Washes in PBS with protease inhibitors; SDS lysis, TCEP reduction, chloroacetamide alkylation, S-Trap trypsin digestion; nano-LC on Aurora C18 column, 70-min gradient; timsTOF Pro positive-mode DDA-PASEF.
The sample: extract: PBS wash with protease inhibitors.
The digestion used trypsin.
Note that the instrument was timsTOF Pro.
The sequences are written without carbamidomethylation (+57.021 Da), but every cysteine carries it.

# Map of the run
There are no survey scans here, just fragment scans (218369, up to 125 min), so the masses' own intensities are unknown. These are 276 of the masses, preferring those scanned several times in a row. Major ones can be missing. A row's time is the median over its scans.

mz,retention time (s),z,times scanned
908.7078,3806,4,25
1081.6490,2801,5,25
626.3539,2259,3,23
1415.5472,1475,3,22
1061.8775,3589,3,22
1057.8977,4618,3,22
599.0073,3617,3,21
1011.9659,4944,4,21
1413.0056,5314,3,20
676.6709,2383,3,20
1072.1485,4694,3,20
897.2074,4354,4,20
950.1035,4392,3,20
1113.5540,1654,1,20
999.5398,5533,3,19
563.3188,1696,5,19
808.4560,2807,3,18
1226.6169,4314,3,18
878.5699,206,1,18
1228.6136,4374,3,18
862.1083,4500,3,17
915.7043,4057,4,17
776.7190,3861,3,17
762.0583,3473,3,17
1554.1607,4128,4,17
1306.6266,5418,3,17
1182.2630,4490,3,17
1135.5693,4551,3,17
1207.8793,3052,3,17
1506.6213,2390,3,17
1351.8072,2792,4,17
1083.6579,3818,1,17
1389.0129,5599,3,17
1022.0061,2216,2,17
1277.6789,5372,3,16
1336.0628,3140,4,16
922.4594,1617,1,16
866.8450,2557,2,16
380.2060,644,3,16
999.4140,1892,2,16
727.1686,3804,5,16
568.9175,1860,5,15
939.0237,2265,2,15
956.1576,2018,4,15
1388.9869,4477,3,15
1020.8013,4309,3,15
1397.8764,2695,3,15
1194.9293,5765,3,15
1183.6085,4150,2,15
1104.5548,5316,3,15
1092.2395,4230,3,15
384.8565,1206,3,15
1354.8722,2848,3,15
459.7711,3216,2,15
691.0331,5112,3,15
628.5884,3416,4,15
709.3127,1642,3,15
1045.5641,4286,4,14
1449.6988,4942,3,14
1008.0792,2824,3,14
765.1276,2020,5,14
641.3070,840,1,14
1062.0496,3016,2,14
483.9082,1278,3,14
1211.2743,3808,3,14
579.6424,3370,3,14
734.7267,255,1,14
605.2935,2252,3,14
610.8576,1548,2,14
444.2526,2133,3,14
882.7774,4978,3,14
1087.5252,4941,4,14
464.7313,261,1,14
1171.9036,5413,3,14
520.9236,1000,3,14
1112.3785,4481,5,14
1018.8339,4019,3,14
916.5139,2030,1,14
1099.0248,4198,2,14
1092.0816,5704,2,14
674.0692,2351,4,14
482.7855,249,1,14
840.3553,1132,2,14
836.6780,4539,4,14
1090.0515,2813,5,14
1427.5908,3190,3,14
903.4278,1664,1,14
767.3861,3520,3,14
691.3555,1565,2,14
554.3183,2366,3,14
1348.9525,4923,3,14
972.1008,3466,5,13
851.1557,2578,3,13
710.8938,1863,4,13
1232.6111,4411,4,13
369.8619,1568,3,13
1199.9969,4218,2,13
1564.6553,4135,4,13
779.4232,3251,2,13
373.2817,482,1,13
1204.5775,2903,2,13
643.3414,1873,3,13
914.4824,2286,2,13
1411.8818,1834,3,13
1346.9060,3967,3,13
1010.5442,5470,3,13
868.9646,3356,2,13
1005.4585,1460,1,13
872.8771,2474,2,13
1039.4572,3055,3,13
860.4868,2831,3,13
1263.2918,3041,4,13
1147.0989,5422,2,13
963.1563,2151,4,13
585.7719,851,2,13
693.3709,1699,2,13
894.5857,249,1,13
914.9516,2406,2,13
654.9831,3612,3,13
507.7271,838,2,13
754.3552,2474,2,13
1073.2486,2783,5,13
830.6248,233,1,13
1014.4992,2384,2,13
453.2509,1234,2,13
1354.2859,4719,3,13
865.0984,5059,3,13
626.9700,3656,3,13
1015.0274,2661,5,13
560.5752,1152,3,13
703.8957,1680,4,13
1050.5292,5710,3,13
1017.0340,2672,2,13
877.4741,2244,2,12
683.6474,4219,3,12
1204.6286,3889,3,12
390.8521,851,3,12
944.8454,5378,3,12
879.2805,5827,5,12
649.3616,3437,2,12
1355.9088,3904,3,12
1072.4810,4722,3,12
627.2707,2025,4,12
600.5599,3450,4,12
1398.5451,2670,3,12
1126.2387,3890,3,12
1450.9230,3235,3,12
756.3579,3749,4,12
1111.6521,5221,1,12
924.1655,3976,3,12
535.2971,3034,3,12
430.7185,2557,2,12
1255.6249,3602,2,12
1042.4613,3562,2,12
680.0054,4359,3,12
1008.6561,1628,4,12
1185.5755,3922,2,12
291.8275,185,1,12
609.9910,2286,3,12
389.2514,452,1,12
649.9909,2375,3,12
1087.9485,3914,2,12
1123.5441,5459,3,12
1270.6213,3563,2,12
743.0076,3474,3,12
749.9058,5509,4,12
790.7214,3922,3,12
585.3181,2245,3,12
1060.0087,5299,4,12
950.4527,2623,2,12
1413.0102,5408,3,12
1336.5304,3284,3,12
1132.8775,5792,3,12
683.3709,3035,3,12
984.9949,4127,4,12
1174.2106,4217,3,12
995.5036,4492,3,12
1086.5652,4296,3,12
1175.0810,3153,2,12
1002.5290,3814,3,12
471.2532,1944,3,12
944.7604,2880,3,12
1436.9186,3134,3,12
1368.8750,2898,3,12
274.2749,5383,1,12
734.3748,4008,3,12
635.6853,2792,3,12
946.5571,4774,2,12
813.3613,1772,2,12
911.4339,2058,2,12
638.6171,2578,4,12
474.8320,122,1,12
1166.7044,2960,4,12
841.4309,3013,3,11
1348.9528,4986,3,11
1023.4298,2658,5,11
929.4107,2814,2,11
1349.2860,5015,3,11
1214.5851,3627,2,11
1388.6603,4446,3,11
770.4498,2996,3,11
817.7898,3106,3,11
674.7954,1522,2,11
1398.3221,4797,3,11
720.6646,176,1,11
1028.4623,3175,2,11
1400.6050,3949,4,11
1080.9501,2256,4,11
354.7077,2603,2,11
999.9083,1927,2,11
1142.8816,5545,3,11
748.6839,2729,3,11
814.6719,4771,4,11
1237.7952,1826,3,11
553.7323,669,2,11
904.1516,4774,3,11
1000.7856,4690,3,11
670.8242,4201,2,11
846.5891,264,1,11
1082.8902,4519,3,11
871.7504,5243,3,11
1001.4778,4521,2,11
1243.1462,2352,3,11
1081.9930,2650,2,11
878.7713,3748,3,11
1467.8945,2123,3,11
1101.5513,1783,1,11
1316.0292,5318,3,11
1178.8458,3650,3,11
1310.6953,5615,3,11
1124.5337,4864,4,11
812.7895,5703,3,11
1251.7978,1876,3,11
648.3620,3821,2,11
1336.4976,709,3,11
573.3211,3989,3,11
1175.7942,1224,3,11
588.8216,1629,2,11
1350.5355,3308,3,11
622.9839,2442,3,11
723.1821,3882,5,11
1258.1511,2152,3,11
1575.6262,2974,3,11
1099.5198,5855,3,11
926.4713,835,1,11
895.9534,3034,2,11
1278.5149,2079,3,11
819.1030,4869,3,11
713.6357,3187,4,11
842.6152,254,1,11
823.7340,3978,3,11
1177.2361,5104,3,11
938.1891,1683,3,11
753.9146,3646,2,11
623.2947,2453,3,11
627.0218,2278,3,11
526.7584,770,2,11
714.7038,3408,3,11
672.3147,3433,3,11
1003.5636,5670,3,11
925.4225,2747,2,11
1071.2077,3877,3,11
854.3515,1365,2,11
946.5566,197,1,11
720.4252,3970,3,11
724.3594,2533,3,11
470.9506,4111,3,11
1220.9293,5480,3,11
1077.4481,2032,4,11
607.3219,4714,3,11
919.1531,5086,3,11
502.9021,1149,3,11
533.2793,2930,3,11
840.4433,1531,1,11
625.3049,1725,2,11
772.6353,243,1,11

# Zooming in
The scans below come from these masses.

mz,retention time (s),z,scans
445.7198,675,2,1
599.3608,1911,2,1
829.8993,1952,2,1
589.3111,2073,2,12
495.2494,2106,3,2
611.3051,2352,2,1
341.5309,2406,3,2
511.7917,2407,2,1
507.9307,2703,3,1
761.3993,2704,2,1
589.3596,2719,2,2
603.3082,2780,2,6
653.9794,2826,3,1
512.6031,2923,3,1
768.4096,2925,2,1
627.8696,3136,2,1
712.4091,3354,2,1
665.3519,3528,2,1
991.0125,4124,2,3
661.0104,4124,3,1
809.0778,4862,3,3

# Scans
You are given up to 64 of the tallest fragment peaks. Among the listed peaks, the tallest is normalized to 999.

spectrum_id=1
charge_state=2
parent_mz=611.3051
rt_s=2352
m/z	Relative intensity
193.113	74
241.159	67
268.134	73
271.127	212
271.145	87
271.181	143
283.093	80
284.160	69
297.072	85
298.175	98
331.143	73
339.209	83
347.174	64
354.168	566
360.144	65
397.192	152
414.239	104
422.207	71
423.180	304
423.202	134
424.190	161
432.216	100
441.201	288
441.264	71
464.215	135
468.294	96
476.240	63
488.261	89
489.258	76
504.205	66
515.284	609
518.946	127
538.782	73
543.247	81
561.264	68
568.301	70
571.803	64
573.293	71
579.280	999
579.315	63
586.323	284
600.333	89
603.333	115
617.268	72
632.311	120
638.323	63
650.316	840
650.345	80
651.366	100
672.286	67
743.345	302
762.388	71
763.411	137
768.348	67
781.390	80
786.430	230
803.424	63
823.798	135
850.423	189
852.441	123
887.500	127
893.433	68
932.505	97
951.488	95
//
Possible peptides:
1. [Formyl]-EITSLAPSTM[Oxidation]K (85%)
2. [Formyl]-EITSLAP[Oxidation]STMK (5%)
Same sequence; the site is what is uncertain.
Assigned peaks (best match): 579.280 y5, 650.316 y6, 515.284 y5-CH4SO, 354.168 b3-H2O, 441.201 b4-H2O, 786.430 y8-CH4SO, 271.127 b2, 850.423 y8, 763.411 y7, 464.215 y4-H2O, 632.311 y6-H2O, 951.488 y9, 561.264 y5-H2O, 476.240 y9²⁺

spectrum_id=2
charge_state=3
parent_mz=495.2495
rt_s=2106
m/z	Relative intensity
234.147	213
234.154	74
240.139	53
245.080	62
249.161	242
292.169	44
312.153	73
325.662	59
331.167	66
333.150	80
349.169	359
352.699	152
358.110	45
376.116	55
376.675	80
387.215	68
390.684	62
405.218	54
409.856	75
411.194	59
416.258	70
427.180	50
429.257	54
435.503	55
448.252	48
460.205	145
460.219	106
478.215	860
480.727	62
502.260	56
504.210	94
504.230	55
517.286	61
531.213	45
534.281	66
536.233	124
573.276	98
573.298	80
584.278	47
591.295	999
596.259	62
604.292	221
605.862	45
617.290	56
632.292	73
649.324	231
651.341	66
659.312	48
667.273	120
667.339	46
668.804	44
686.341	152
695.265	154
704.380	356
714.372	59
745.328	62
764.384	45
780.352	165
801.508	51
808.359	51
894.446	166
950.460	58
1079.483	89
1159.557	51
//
Possible peptides: no confident match

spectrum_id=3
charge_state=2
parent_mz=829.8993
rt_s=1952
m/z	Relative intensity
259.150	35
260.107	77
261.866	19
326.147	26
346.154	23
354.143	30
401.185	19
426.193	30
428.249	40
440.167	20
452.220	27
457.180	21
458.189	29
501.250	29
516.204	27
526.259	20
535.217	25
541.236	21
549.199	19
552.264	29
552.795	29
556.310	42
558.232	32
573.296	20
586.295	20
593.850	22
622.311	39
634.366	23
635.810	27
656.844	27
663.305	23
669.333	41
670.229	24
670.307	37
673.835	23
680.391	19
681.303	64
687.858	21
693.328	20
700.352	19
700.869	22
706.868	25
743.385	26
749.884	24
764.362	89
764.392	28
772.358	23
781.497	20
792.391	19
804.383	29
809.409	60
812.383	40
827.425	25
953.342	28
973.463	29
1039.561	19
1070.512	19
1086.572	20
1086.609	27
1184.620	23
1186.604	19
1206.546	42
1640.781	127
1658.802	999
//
Possible peptides:
1. MQSQVLYKEEFEK (90%)
Assigned peaks: 1658.802 prec, 260.107 b2, 681.303 y5, 809.409 y6, 669.333 b6-H2O, 552.264 y4, 764.392 y12²⁺, 656.844 y10²⁺, 1184.620 y9, 663.305 y5-H2O, 457.180 b4-H2O, 700.352 y11²⁺, 792.391 y6-NH3

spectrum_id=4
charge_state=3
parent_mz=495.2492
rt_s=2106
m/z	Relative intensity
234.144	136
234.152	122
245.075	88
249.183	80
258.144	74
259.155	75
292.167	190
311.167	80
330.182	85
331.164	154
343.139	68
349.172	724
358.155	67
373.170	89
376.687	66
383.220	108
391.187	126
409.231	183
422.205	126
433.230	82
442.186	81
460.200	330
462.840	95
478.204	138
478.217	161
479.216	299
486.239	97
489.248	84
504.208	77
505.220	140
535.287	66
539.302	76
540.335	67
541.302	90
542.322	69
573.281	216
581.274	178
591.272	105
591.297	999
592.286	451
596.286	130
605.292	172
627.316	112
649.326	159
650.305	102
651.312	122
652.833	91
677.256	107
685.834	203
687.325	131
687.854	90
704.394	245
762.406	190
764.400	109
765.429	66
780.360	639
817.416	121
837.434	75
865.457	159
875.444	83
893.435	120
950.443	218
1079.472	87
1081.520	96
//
Possible peptides: unknown

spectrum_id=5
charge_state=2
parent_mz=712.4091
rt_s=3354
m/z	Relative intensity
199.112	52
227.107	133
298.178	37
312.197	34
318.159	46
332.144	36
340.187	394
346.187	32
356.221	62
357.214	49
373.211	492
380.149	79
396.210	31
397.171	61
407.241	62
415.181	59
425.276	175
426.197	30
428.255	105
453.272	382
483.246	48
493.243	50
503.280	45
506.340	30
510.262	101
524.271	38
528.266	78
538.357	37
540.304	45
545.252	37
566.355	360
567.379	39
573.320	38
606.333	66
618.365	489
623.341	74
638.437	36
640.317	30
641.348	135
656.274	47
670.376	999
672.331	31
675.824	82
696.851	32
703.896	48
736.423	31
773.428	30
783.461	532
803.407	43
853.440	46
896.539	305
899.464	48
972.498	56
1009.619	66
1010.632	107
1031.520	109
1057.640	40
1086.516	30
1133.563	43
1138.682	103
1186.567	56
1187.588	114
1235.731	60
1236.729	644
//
Possible peptides:
1. STPELILPSLPEK (99%)
Assigned peaks: 670.376 y6, 783.461 y7, 373.211 y3, 618.365 y11²⁺, 340.187 internal PEL, 453.272 internal PELI, 566.355 internal PELIL, 896.539 y8, 641.348 b6, 1138.682 y10, 510.262 b5-H2O, 528.266 b5, 623.341 b6-H2O, 1009.619 y9, 397.171 b4-H2O, 1235.731 y11, 415.181 b4, 703.896 prec-NH3²⁺, 524.271 internal PSLPE, 573.320 y5, 298.178 internal LPS, 736.423 b7-H2O

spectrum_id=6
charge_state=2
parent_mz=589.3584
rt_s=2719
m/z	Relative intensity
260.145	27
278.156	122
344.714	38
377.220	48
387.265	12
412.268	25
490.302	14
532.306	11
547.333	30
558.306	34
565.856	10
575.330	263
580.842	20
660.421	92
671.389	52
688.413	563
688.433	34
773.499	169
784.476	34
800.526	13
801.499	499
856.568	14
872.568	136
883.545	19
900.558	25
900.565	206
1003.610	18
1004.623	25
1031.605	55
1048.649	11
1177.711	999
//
Possible peptides:
1. R[Methyl]VAAYLIVMK (80%)
2. anything else (20%)
Assigned peaks: 1177.711 prec, 688.413 b6, 801.499 b7, 575.330 b5, 900.565 b8, 773.499 a7, 872.568 a8, 278.156 y2, 660.421 a6, 1031.605 b9, 671.389 b6-NH3, 377.220 y3, 344.714 b6²⁺, 784.476 b7-NH3, 558.306 b5-NH3, 547.333 a5, 412.268 b4, 580.842 prec-NH3²⁺, 883.545 b8-NH3, 1003.610 a9, 490.302 y4

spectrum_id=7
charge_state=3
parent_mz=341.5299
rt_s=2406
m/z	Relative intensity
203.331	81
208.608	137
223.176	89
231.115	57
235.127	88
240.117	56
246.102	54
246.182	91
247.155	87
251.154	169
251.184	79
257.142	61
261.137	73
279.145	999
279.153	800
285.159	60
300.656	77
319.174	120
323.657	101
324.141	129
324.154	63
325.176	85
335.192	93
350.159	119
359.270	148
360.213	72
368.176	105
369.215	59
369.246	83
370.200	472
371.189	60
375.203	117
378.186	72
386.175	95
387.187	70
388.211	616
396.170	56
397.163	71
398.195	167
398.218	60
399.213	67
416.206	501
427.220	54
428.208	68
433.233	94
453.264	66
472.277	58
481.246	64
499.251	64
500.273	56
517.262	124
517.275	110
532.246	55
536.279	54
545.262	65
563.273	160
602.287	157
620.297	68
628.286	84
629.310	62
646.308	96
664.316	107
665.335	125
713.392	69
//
Possible peptides:
1. [Formyl]-HLHFTLVK (75%)
2. anything else (25%)
Assigned peaks: 279.145 b2, 388.211 a3, 416.206 b3, 251.154 a2, 398.195 b3-H2O, 563.273 b4, 359.270 y3, 208.608 b3²⁺, 664.316 b5, 323.657 b5-H2O²⁺, 646.308 b5-H2O, 246.182 y2, 261.137 b2-H2O, 545.262 b4-H2O, 398.218 internal LHF

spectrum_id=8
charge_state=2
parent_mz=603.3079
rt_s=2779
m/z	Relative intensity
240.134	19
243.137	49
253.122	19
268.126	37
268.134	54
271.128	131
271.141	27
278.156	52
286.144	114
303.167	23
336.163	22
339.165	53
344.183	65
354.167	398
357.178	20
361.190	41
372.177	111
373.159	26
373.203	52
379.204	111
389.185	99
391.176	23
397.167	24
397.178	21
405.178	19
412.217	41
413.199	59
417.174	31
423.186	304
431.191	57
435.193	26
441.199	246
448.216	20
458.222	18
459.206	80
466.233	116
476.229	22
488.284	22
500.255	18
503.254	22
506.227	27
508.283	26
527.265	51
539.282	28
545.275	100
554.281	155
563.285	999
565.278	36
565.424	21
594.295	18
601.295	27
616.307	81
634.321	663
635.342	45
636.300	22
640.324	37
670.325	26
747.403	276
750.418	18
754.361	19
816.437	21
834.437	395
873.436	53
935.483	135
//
Relative to scan 1, the neutral mass is about 15.99 Da lighter. Recurring here: scan 1's b2. Shifted by that mass: that scan's y5 to 563.285, y6 to 634.321, y7 to 747.403, y8 to 834.437, y9 to 935.483.
Possible peptides:
1. [Formyl]-EITSLAPSTMK (90%)
Assigned peaks: 563.285 y5, 634.321 y6, 354.167 b3-H2O, 834.437 y8, 747.403 y7, 441.199 b4-H2O, 554.281 b5-H2O, 935.483 y9, 271.128 b2, 466.233 y4, 372.177 b3, 379.204 y3, 545.275 y5-H2O, 616.307 y6-H2O, 459.206 b4, 344.183 a3, 278.156 y2, 243.137 a2, 361.190 y3-H2O, 816.437 y8-H2O, 357.178 internal APST, 448.216 y4-H2O, 253.122 b2-H2O, 594.295 prec-H2O²⁺

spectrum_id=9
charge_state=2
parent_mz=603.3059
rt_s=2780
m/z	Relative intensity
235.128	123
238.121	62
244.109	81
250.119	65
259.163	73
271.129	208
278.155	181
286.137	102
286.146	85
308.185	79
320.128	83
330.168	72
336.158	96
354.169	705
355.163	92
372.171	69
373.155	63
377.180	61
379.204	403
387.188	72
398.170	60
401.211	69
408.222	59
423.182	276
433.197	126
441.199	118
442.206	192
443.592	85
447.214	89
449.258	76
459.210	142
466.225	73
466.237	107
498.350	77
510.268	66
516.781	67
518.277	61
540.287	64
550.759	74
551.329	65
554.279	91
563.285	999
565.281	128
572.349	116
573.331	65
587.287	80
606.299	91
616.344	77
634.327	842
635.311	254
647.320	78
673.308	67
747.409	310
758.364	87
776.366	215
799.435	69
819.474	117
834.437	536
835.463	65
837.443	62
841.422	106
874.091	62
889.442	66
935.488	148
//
Same precursor as scan 8 and at about the same time. The peaks in common include scan 8's y2, y3, y4, y5, y6, y7, y8 and y9.
Possible peptides:
1. [Formyl]-EITSLAPSTMK (90%)
Assigned peaks: 563.285 y5, 634.327 y6, 354.169 b3-H2O, 834.437 y8, 379.204 y3, 747.409 y7, 271.129 b2, 278.155 y2, 935.488 y9, 459.210 b4, 441.199 b4-H2O, 466.237 y4, 554.279 b5-H2O, 320.128 internal STM, 372.171 b3

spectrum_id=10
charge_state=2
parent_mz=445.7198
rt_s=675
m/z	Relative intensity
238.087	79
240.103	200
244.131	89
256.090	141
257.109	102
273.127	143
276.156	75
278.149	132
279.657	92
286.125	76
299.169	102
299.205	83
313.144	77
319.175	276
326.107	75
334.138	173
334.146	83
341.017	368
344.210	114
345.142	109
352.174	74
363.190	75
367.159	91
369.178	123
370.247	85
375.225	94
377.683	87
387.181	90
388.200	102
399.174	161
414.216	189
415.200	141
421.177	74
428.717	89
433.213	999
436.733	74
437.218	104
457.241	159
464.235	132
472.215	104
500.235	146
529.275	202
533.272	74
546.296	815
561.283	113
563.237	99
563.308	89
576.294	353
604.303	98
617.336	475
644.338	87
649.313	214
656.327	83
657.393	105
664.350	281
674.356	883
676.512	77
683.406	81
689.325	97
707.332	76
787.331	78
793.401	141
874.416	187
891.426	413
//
Possible peptides:
1. DTGALNSGR (99%)
Assigned peaks: 433.213 y4, 674.356 y7, 546.296 y5, 617.336 y6, 319.175 y3, 529.275 y5-NH3, 415.200 y4-H2O, 256.090 b3-H2O, 345.142 b4, 299.169 internal ALN, 388.200 y8²⁺

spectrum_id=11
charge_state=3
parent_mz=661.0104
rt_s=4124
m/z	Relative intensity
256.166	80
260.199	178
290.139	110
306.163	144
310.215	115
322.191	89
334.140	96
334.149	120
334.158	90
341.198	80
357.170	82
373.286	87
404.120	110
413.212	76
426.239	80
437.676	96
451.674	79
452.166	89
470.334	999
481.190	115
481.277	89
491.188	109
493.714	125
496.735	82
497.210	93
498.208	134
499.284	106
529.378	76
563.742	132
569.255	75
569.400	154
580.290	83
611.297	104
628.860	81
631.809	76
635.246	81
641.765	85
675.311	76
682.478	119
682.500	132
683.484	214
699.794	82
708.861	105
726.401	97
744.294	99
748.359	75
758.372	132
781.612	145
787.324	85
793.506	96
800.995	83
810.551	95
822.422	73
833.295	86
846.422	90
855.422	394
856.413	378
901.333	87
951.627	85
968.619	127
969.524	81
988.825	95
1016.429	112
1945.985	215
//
Possible peptides:
1. WFYCENLGTQLVPIIK (99%)
Assigned peaks: 470.334 y4, 260.199 y2, 569.400 y5, 306.163 a2, 968.619 y9, 682.478 y6, 310.215 internal LVP, 793.506 y7-NH3, 810.551 y7, 497.210 b3, 334.158 b2, 373.286 y3

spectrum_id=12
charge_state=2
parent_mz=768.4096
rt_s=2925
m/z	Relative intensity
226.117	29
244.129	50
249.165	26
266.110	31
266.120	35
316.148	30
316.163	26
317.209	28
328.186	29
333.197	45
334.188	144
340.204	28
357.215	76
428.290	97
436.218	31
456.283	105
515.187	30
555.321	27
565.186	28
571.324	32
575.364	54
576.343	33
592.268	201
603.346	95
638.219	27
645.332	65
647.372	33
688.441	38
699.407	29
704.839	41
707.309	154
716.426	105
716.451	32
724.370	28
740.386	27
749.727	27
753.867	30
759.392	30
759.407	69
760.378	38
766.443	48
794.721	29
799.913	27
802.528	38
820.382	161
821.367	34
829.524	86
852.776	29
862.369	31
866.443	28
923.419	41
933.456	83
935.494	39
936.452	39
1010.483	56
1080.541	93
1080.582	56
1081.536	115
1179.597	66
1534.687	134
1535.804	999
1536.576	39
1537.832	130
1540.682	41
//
Possible peptides:
1. KD[Methyl]VVFLLDGSDGTR (30%)
2. K[Methyl]DVVFLLDGSDGTR (5%)
3. anything else (65%)
Same sequence; the site is what is uncertain.
Assigned peaks (best match): 1535.804 prec, 592.268 y6, 820.382 y8, 707.309 y7, 1081.536 y10 13C, 456.283 b4, 716.426 b6, 428.290 a4, 603.346 b5, 1080.541 y10, 829.524 b7, 933.456 y9, 357.215 b3, 759.407 prec-H2O²⁺, 1179.597 y11, 688.441 a6, 328.186 internal D[Methyl]VV, 699.407 b6-NH3, 316.163 y3-NH3

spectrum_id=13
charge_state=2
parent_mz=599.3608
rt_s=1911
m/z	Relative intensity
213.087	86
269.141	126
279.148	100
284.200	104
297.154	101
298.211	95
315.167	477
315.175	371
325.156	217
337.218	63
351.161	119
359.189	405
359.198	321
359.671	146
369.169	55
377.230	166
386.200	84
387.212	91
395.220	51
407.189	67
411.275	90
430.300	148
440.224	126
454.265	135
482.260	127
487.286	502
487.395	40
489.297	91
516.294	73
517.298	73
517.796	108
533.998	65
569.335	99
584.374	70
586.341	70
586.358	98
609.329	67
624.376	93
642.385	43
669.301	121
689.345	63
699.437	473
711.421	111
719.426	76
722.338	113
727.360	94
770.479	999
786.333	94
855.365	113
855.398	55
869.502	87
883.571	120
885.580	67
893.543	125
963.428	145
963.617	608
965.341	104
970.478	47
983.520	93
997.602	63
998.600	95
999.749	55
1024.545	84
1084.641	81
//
Possible peptides:
1. LSNLALVKPDK (99%)
Assigned peaks: 770.479 y7, 487.286 y4, 315.167 b3, 699.437 y6, 359.189 y3, 377.230 y7-NH3²⁺, 482.260 b5-NH3, 883.571 y8, 517.796 b10-NH3²⁺, 284.200 internal ALV, 297.154 b3-H2O, 569.335 y5-NH3, 586.358 y5, 298.211 internal LAL, 213.087 internal PD, 1084.641 y10, 517.298 b10-H2O²⁺, 997.602 y9

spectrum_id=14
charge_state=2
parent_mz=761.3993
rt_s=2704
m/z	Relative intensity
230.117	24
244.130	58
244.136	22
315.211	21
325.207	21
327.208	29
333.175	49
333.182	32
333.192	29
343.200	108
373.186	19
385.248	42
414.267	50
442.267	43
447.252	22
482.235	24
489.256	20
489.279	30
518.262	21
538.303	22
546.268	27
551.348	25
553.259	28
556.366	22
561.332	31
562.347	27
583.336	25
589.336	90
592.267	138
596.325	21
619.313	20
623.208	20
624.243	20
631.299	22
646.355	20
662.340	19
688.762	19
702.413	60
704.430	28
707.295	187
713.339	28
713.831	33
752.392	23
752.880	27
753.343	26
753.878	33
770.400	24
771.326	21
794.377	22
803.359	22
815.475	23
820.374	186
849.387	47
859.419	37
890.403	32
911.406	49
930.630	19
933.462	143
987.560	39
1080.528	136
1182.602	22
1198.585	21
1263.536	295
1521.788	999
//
Possible peptides:
1. KDVVFLLDGSDGTR (99%)
Assigned peaks: 1521.788 prec, 707.295 y7, 820.374 y8, 933.462 y9, 592.267 y6, 1080.528 y10, 343.200 b3, 589.336 b5, 702.413 b6, 244.130 b2, 442.267 b4, 987.560 b9, 333.192 y3, 752.880 prec-NH3²⁺, 752.392 prec-H2O²⁺, 803.359 y8-NH3

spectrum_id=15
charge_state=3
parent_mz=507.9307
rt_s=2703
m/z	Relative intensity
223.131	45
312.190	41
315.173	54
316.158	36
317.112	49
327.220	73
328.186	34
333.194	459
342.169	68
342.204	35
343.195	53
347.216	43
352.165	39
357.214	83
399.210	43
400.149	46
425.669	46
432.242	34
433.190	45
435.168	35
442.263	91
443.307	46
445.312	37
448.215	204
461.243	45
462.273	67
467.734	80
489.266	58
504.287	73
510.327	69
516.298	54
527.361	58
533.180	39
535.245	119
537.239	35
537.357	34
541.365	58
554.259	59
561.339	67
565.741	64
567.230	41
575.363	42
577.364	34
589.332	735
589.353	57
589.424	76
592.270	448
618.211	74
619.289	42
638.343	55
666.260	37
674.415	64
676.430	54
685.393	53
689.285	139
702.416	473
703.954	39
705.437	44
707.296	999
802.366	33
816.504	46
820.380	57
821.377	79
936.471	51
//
Same neutral mass as scan 14, at another charge and at about the same time. The peaks in common include scan 14's b3, b4, b5, b6, y3, y6, y7 and y8.
Possible peptides:
1. KDVVFLLDGSDGTR (99%)
Assigned peaks: 707.296 y7, 589.332 b5, 702.416 b6, 333.194 y3, 592.270 y6, 448.215 y4, 689.285 y7-H2O, 535.245 y5, 442.263 b4, 561.339 a5, 489.266 internal FLLD, 820.380 y8, 315.173 y3-H2O, 685.393 b6-NH3, 343.195 b3, 316.158 y3-NH3, 342.204 internal LLD, 802.366 y8-H2O

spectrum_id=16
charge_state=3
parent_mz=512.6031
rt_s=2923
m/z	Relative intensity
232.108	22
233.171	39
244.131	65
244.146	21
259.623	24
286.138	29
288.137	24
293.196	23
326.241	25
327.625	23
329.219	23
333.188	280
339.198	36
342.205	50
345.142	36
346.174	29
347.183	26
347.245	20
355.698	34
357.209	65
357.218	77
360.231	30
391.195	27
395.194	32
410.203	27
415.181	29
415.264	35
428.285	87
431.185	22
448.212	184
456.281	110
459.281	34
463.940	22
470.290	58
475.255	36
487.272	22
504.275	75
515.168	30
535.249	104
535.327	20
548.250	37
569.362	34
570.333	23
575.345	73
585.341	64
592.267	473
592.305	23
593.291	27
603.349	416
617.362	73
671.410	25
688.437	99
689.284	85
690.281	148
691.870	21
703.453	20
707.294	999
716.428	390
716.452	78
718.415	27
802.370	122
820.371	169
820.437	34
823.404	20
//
Compared with scan 14, the neutral mass is about 14.00 Da heavier. The peaks in common include scan 14's y3, y6, y7 and y8. Moved by the same mass: scan 14's b3 to 357.209, b4 to 456.281, b5 to 603.349, b6 to 716.428.
Possible peptides:
1. KD[Methyl]VVFLLDGSDGTR (70%)
2. K[Methyl]DVVFLLDGSDGTR (20%)
3. anything else (10%)
Same sequence; the site is what is uncertain.
Assigned peaks (best match): 707.294 y7, 592.267 y6, 603.349 b5, 716.428 b6, 333.188 y3, 448.212 y4, 820.371 y8, 690.281 y7-NH3, 802.370 y8-H2O, 456.281 b4, 535.249 y5, 688.437 a6, 428.285 a4, 689.284 y7-H2O, 357.209 b3, 585.341 b5-H2O, 345.142 y7-H2O²⁺, 475.255 internal D[Methyl]VVF, 339.198 b3-H2O, 415.264 b7²⁺, 286.138 internal LDG, 329.219 a3, 431.185 y4-NH3

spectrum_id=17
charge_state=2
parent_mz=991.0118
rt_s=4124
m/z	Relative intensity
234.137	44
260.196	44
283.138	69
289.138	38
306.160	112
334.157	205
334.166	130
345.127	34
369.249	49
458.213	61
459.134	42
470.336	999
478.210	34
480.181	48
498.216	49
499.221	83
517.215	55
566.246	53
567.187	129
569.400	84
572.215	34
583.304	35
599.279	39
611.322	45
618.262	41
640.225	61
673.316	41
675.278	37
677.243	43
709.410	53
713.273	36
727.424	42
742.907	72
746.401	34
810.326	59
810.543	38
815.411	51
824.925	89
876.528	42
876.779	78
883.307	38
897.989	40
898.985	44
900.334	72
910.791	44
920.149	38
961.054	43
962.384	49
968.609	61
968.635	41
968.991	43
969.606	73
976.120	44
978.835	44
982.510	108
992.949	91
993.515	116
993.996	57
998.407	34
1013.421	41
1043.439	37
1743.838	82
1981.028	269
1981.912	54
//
The same neutral mass as scan 11, at another charge and at about the same time. Recurring here: scan 11's b2, y2, y4, y5, y7 and y9.
Possible peptides:
1. WFYCENLGTQLVPIIK (99%)
Assigned peaks: 470.336 y4, 1981.028 prec, 334.157 b2, 567.187 internal YCEN, 306.160 a2, 982.510 prec-NH3²⁺, 569.400 y5, 969.606 y9 13C, 900.334 b6, 742.907 y13²⁺, 968.609 y9, 260.196 y2, 1013.421 b7, 897.989 y15²⁺, 810.543 y7, 883.307 b6-NH3

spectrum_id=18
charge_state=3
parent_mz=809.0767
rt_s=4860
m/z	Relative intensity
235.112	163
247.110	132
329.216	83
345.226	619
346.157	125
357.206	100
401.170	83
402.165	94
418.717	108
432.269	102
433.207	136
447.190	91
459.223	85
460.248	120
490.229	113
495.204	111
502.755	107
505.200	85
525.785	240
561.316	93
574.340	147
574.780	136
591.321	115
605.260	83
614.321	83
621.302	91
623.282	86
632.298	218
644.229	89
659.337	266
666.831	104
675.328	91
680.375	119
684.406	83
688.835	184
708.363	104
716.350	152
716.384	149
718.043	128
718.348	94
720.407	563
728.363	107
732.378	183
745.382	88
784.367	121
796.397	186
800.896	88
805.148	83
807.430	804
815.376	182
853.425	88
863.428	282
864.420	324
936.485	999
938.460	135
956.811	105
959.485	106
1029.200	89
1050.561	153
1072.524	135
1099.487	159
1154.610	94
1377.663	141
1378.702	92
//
Possible peptides:
1. KTEQATGFIDGDLIESFLDLGR (99%)
Assigned peaks: 936.485 y8, 807.430 y7, 345.226 y3, 720.407 y6, 863.428 b8, 659.337 b6, 632.298 b12²⁺, 688.835 b13²⁺, 716.350 b7, 433.207 internal GFID, 574.780 b11²⁺, 460.248 y4, 959.485 b9-NH3, 745.382 b14²⁺, 800.896 b15-H2O²⁺, 853.425 b16²⁺, 623.282 b12-H2O²⁺, 401.170 internal IDGD

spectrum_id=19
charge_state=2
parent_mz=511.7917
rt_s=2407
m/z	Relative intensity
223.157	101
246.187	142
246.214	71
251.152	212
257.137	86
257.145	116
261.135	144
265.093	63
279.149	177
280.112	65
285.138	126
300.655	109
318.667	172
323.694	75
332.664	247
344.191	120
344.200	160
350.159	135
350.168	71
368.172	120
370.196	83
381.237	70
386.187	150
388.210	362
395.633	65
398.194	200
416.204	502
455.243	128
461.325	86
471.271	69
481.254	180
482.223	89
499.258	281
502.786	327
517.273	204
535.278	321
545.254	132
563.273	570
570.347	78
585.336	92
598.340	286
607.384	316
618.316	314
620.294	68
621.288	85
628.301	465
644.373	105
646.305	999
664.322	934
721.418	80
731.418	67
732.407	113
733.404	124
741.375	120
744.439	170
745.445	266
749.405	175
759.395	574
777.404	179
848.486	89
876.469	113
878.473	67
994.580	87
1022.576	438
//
Possible peptides:
1. [Formyl]-HLHFTLVK (75%)
2. anything else (25%)
Assigned peaks: 646.305 b5-H2O, 664.322 b5, 759.395 b6-H2O, 563.273 b4, 416.204 b3, 1022.576 prec, 388.210 a3, 502.786 prec-H2O²⁺, 535.278 a4, 607.384 y5, 332.664 b5²⁺, 251.152 a2, 398.194 b3-H2O, 777.404 b6, 279.149 b2, 749.405 a6, 744.439 y6, 261.135 b2-H2O, 876.469 b7

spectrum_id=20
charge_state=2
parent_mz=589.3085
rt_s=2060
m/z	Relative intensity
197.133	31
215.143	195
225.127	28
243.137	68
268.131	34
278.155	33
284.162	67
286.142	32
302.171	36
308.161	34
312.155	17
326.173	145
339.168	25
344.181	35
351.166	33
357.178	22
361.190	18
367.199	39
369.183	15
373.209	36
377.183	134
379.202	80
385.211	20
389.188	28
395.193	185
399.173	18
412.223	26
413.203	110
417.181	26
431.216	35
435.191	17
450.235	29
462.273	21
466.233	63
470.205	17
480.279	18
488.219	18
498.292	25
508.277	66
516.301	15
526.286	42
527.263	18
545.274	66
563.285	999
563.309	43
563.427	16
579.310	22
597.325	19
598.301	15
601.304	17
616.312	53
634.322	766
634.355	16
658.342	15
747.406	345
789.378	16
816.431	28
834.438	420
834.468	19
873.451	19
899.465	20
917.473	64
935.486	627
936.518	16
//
Relative to scan 9, the neutral mass is about 27.99 Da lighter. Shared peaks include that scan's y2, y3, y4, y5, y6, y7, y8 and y9. Shifted by that mass: that scan's b2 to 243.137, b3 to 344.181, b4 to 431.216.
Possible peptides:
1. EITSLAPSTMK (99%)
Assigned peaks: 563.285 y5, 634.322 y6, 935.486 y9, 834.438 y8, 747.406 y7, 326.173 b3-H2O, 413.203 b4-H2O, 379.202 y3, 243.137 b2, 284.162 internal ITS-H2O, 545.274 y5-H2O, 917.473 y9-H2O, 466.233 y4, 616.312 y6-H2O, 526.286 b5-H2O, 302.171 internal ITS, 373.209 internal TSLA, 344.181 b3, 431.216 b4, 268.131 internal PST-H2O, 278.155 y2, 286.142 internal PST, 816.431 y8-H2O, 417.181 internal PSTM, 357.178 internal APST, 597.325 b6-H2O, 361.190 y3-H2O

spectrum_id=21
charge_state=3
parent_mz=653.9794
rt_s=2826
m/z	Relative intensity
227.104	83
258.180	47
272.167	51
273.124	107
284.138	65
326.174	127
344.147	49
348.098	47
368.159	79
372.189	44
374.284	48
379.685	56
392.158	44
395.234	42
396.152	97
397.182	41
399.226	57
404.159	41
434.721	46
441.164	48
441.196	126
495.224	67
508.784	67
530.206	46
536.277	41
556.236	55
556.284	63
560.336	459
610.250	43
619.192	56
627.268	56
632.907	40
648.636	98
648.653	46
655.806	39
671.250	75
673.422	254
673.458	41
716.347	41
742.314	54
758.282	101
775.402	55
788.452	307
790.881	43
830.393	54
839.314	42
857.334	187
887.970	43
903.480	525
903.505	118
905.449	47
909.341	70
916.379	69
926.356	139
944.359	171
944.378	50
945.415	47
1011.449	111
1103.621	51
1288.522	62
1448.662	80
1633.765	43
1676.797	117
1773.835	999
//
Possible peptides:
1. WPEVDDDSIDDLGEVKK (99%)
Assigned peaks: 1773.835 y16, 903.480 y8, 560.336 y5, 788.452 y7, 673.422 y6, 857.334 b7, 944.359 b8, 926.356 b8-H2O, 441.196 internal PEVD, 1676.797 y15, 227.104 internal PE, 1448.662 y13, 671.250 internal PEVDDD, 508.784 y9²⁺, 284.138 b2, 399.226 internal LGEV, 627.268 b5, 830.393 y15-NH3²⁺, 742.314 b6, 344.147 internal EVD, 258.180 y2-NH3, 839.314 b7-H2O

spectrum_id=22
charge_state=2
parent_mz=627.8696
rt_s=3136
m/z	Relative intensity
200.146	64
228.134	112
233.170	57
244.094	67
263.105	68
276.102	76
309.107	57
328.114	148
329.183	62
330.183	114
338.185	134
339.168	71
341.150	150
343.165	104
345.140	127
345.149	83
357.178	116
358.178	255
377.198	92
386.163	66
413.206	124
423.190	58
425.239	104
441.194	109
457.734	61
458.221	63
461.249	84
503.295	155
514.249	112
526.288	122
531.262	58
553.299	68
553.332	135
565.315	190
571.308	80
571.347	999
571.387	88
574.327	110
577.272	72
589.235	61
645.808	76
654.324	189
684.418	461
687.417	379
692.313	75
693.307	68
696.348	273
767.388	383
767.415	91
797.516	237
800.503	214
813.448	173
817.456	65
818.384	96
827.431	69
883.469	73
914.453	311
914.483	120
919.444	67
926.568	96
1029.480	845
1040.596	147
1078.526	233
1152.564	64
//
Possible peptides:
1. ITNELLPLVDK (99%)
Assigned peaks: 571.347 y5, 684.418 y6, 797.516 y7, 1040.596 y9, 553.332 y5-H2O, 345.140 internal TNE, 357.178 internal NEL, 441.194 b4-NH3, 425.239 internal PLVD, 926.568 y8, 571.308 b5, 339.168 internal NEL-H2O, 553.299 b5-H2O, 458.221 b4, 329.183 b3

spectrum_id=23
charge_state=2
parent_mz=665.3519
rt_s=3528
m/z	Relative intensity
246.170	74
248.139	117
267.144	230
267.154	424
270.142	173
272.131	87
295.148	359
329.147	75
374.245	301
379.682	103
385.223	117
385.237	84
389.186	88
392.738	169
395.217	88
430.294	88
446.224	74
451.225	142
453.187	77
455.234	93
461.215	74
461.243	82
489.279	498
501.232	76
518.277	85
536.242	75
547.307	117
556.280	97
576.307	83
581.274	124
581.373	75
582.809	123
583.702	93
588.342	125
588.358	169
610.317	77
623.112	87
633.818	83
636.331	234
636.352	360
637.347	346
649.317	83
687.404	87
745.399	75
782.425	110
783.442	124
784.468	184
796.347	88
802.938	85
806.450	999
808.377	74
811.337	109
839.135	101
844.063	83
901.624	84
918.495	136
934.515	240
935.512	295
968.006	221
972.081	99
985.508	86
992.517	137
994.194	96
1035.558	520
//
Possible peptides:
1. FFTQGIFSNLR (99%)
Assigned peaks: 806.450 y7, 1035.558 y9, 489.279 y4, 267.154 a2, 636.352 y5, 295.148 b2, 934.515 y8, 581.274 b5, 582.809 y10-H2O²⁺, 385.223 y3-NH3, 395.217 y7-NH3²⁺, 518.277 y9²⁺

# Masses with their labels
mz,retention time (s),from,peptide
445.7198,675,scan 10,DTGALNSGR
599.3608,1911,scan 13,LSNLALVKPDK
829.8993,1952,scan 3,MQSQVLYKEEFEK
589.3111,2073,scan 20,EITSLAPSTMK
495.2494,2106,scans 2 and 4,unassigned
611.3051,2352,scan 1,[Formyl]-EITSLAPSTM[Oxidation]K (site uncertain)
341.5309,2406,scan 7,[Formyl]-HLHFTLVK (uncertain)
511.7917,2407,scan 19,[Formyl]-HLHFTLVK (uncertain)
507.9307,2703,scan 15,KDVVFLLDGSDGTR
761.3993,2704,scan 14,KDVVFLLDGSDGTR
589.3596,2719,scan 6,R[Methyl]VAAYLIVMK (uncertain)
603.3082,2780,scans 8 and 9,[Formyl]-EITSLAPSTMK
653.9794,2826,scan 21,WPEVDDDSIDDLGEVKK
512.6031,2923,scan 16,KD[Methyl]VVFLLDGSDGTR (site uncertain)
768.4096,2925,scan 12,KD[Methyl]VVFLLDGSDGTR (only a guess)
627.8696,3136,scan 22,ITNELLPLVDK
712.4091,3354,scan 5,STPELILPSLPEK
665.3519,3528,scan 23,FFTQGIFSNLR
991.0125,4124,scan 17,WFYCENLGTQLVPIIK
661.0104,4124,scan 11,WFYCENLGTQLVPIIK
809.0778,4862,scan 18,KTEQATGFIDGDLIESFLDLGR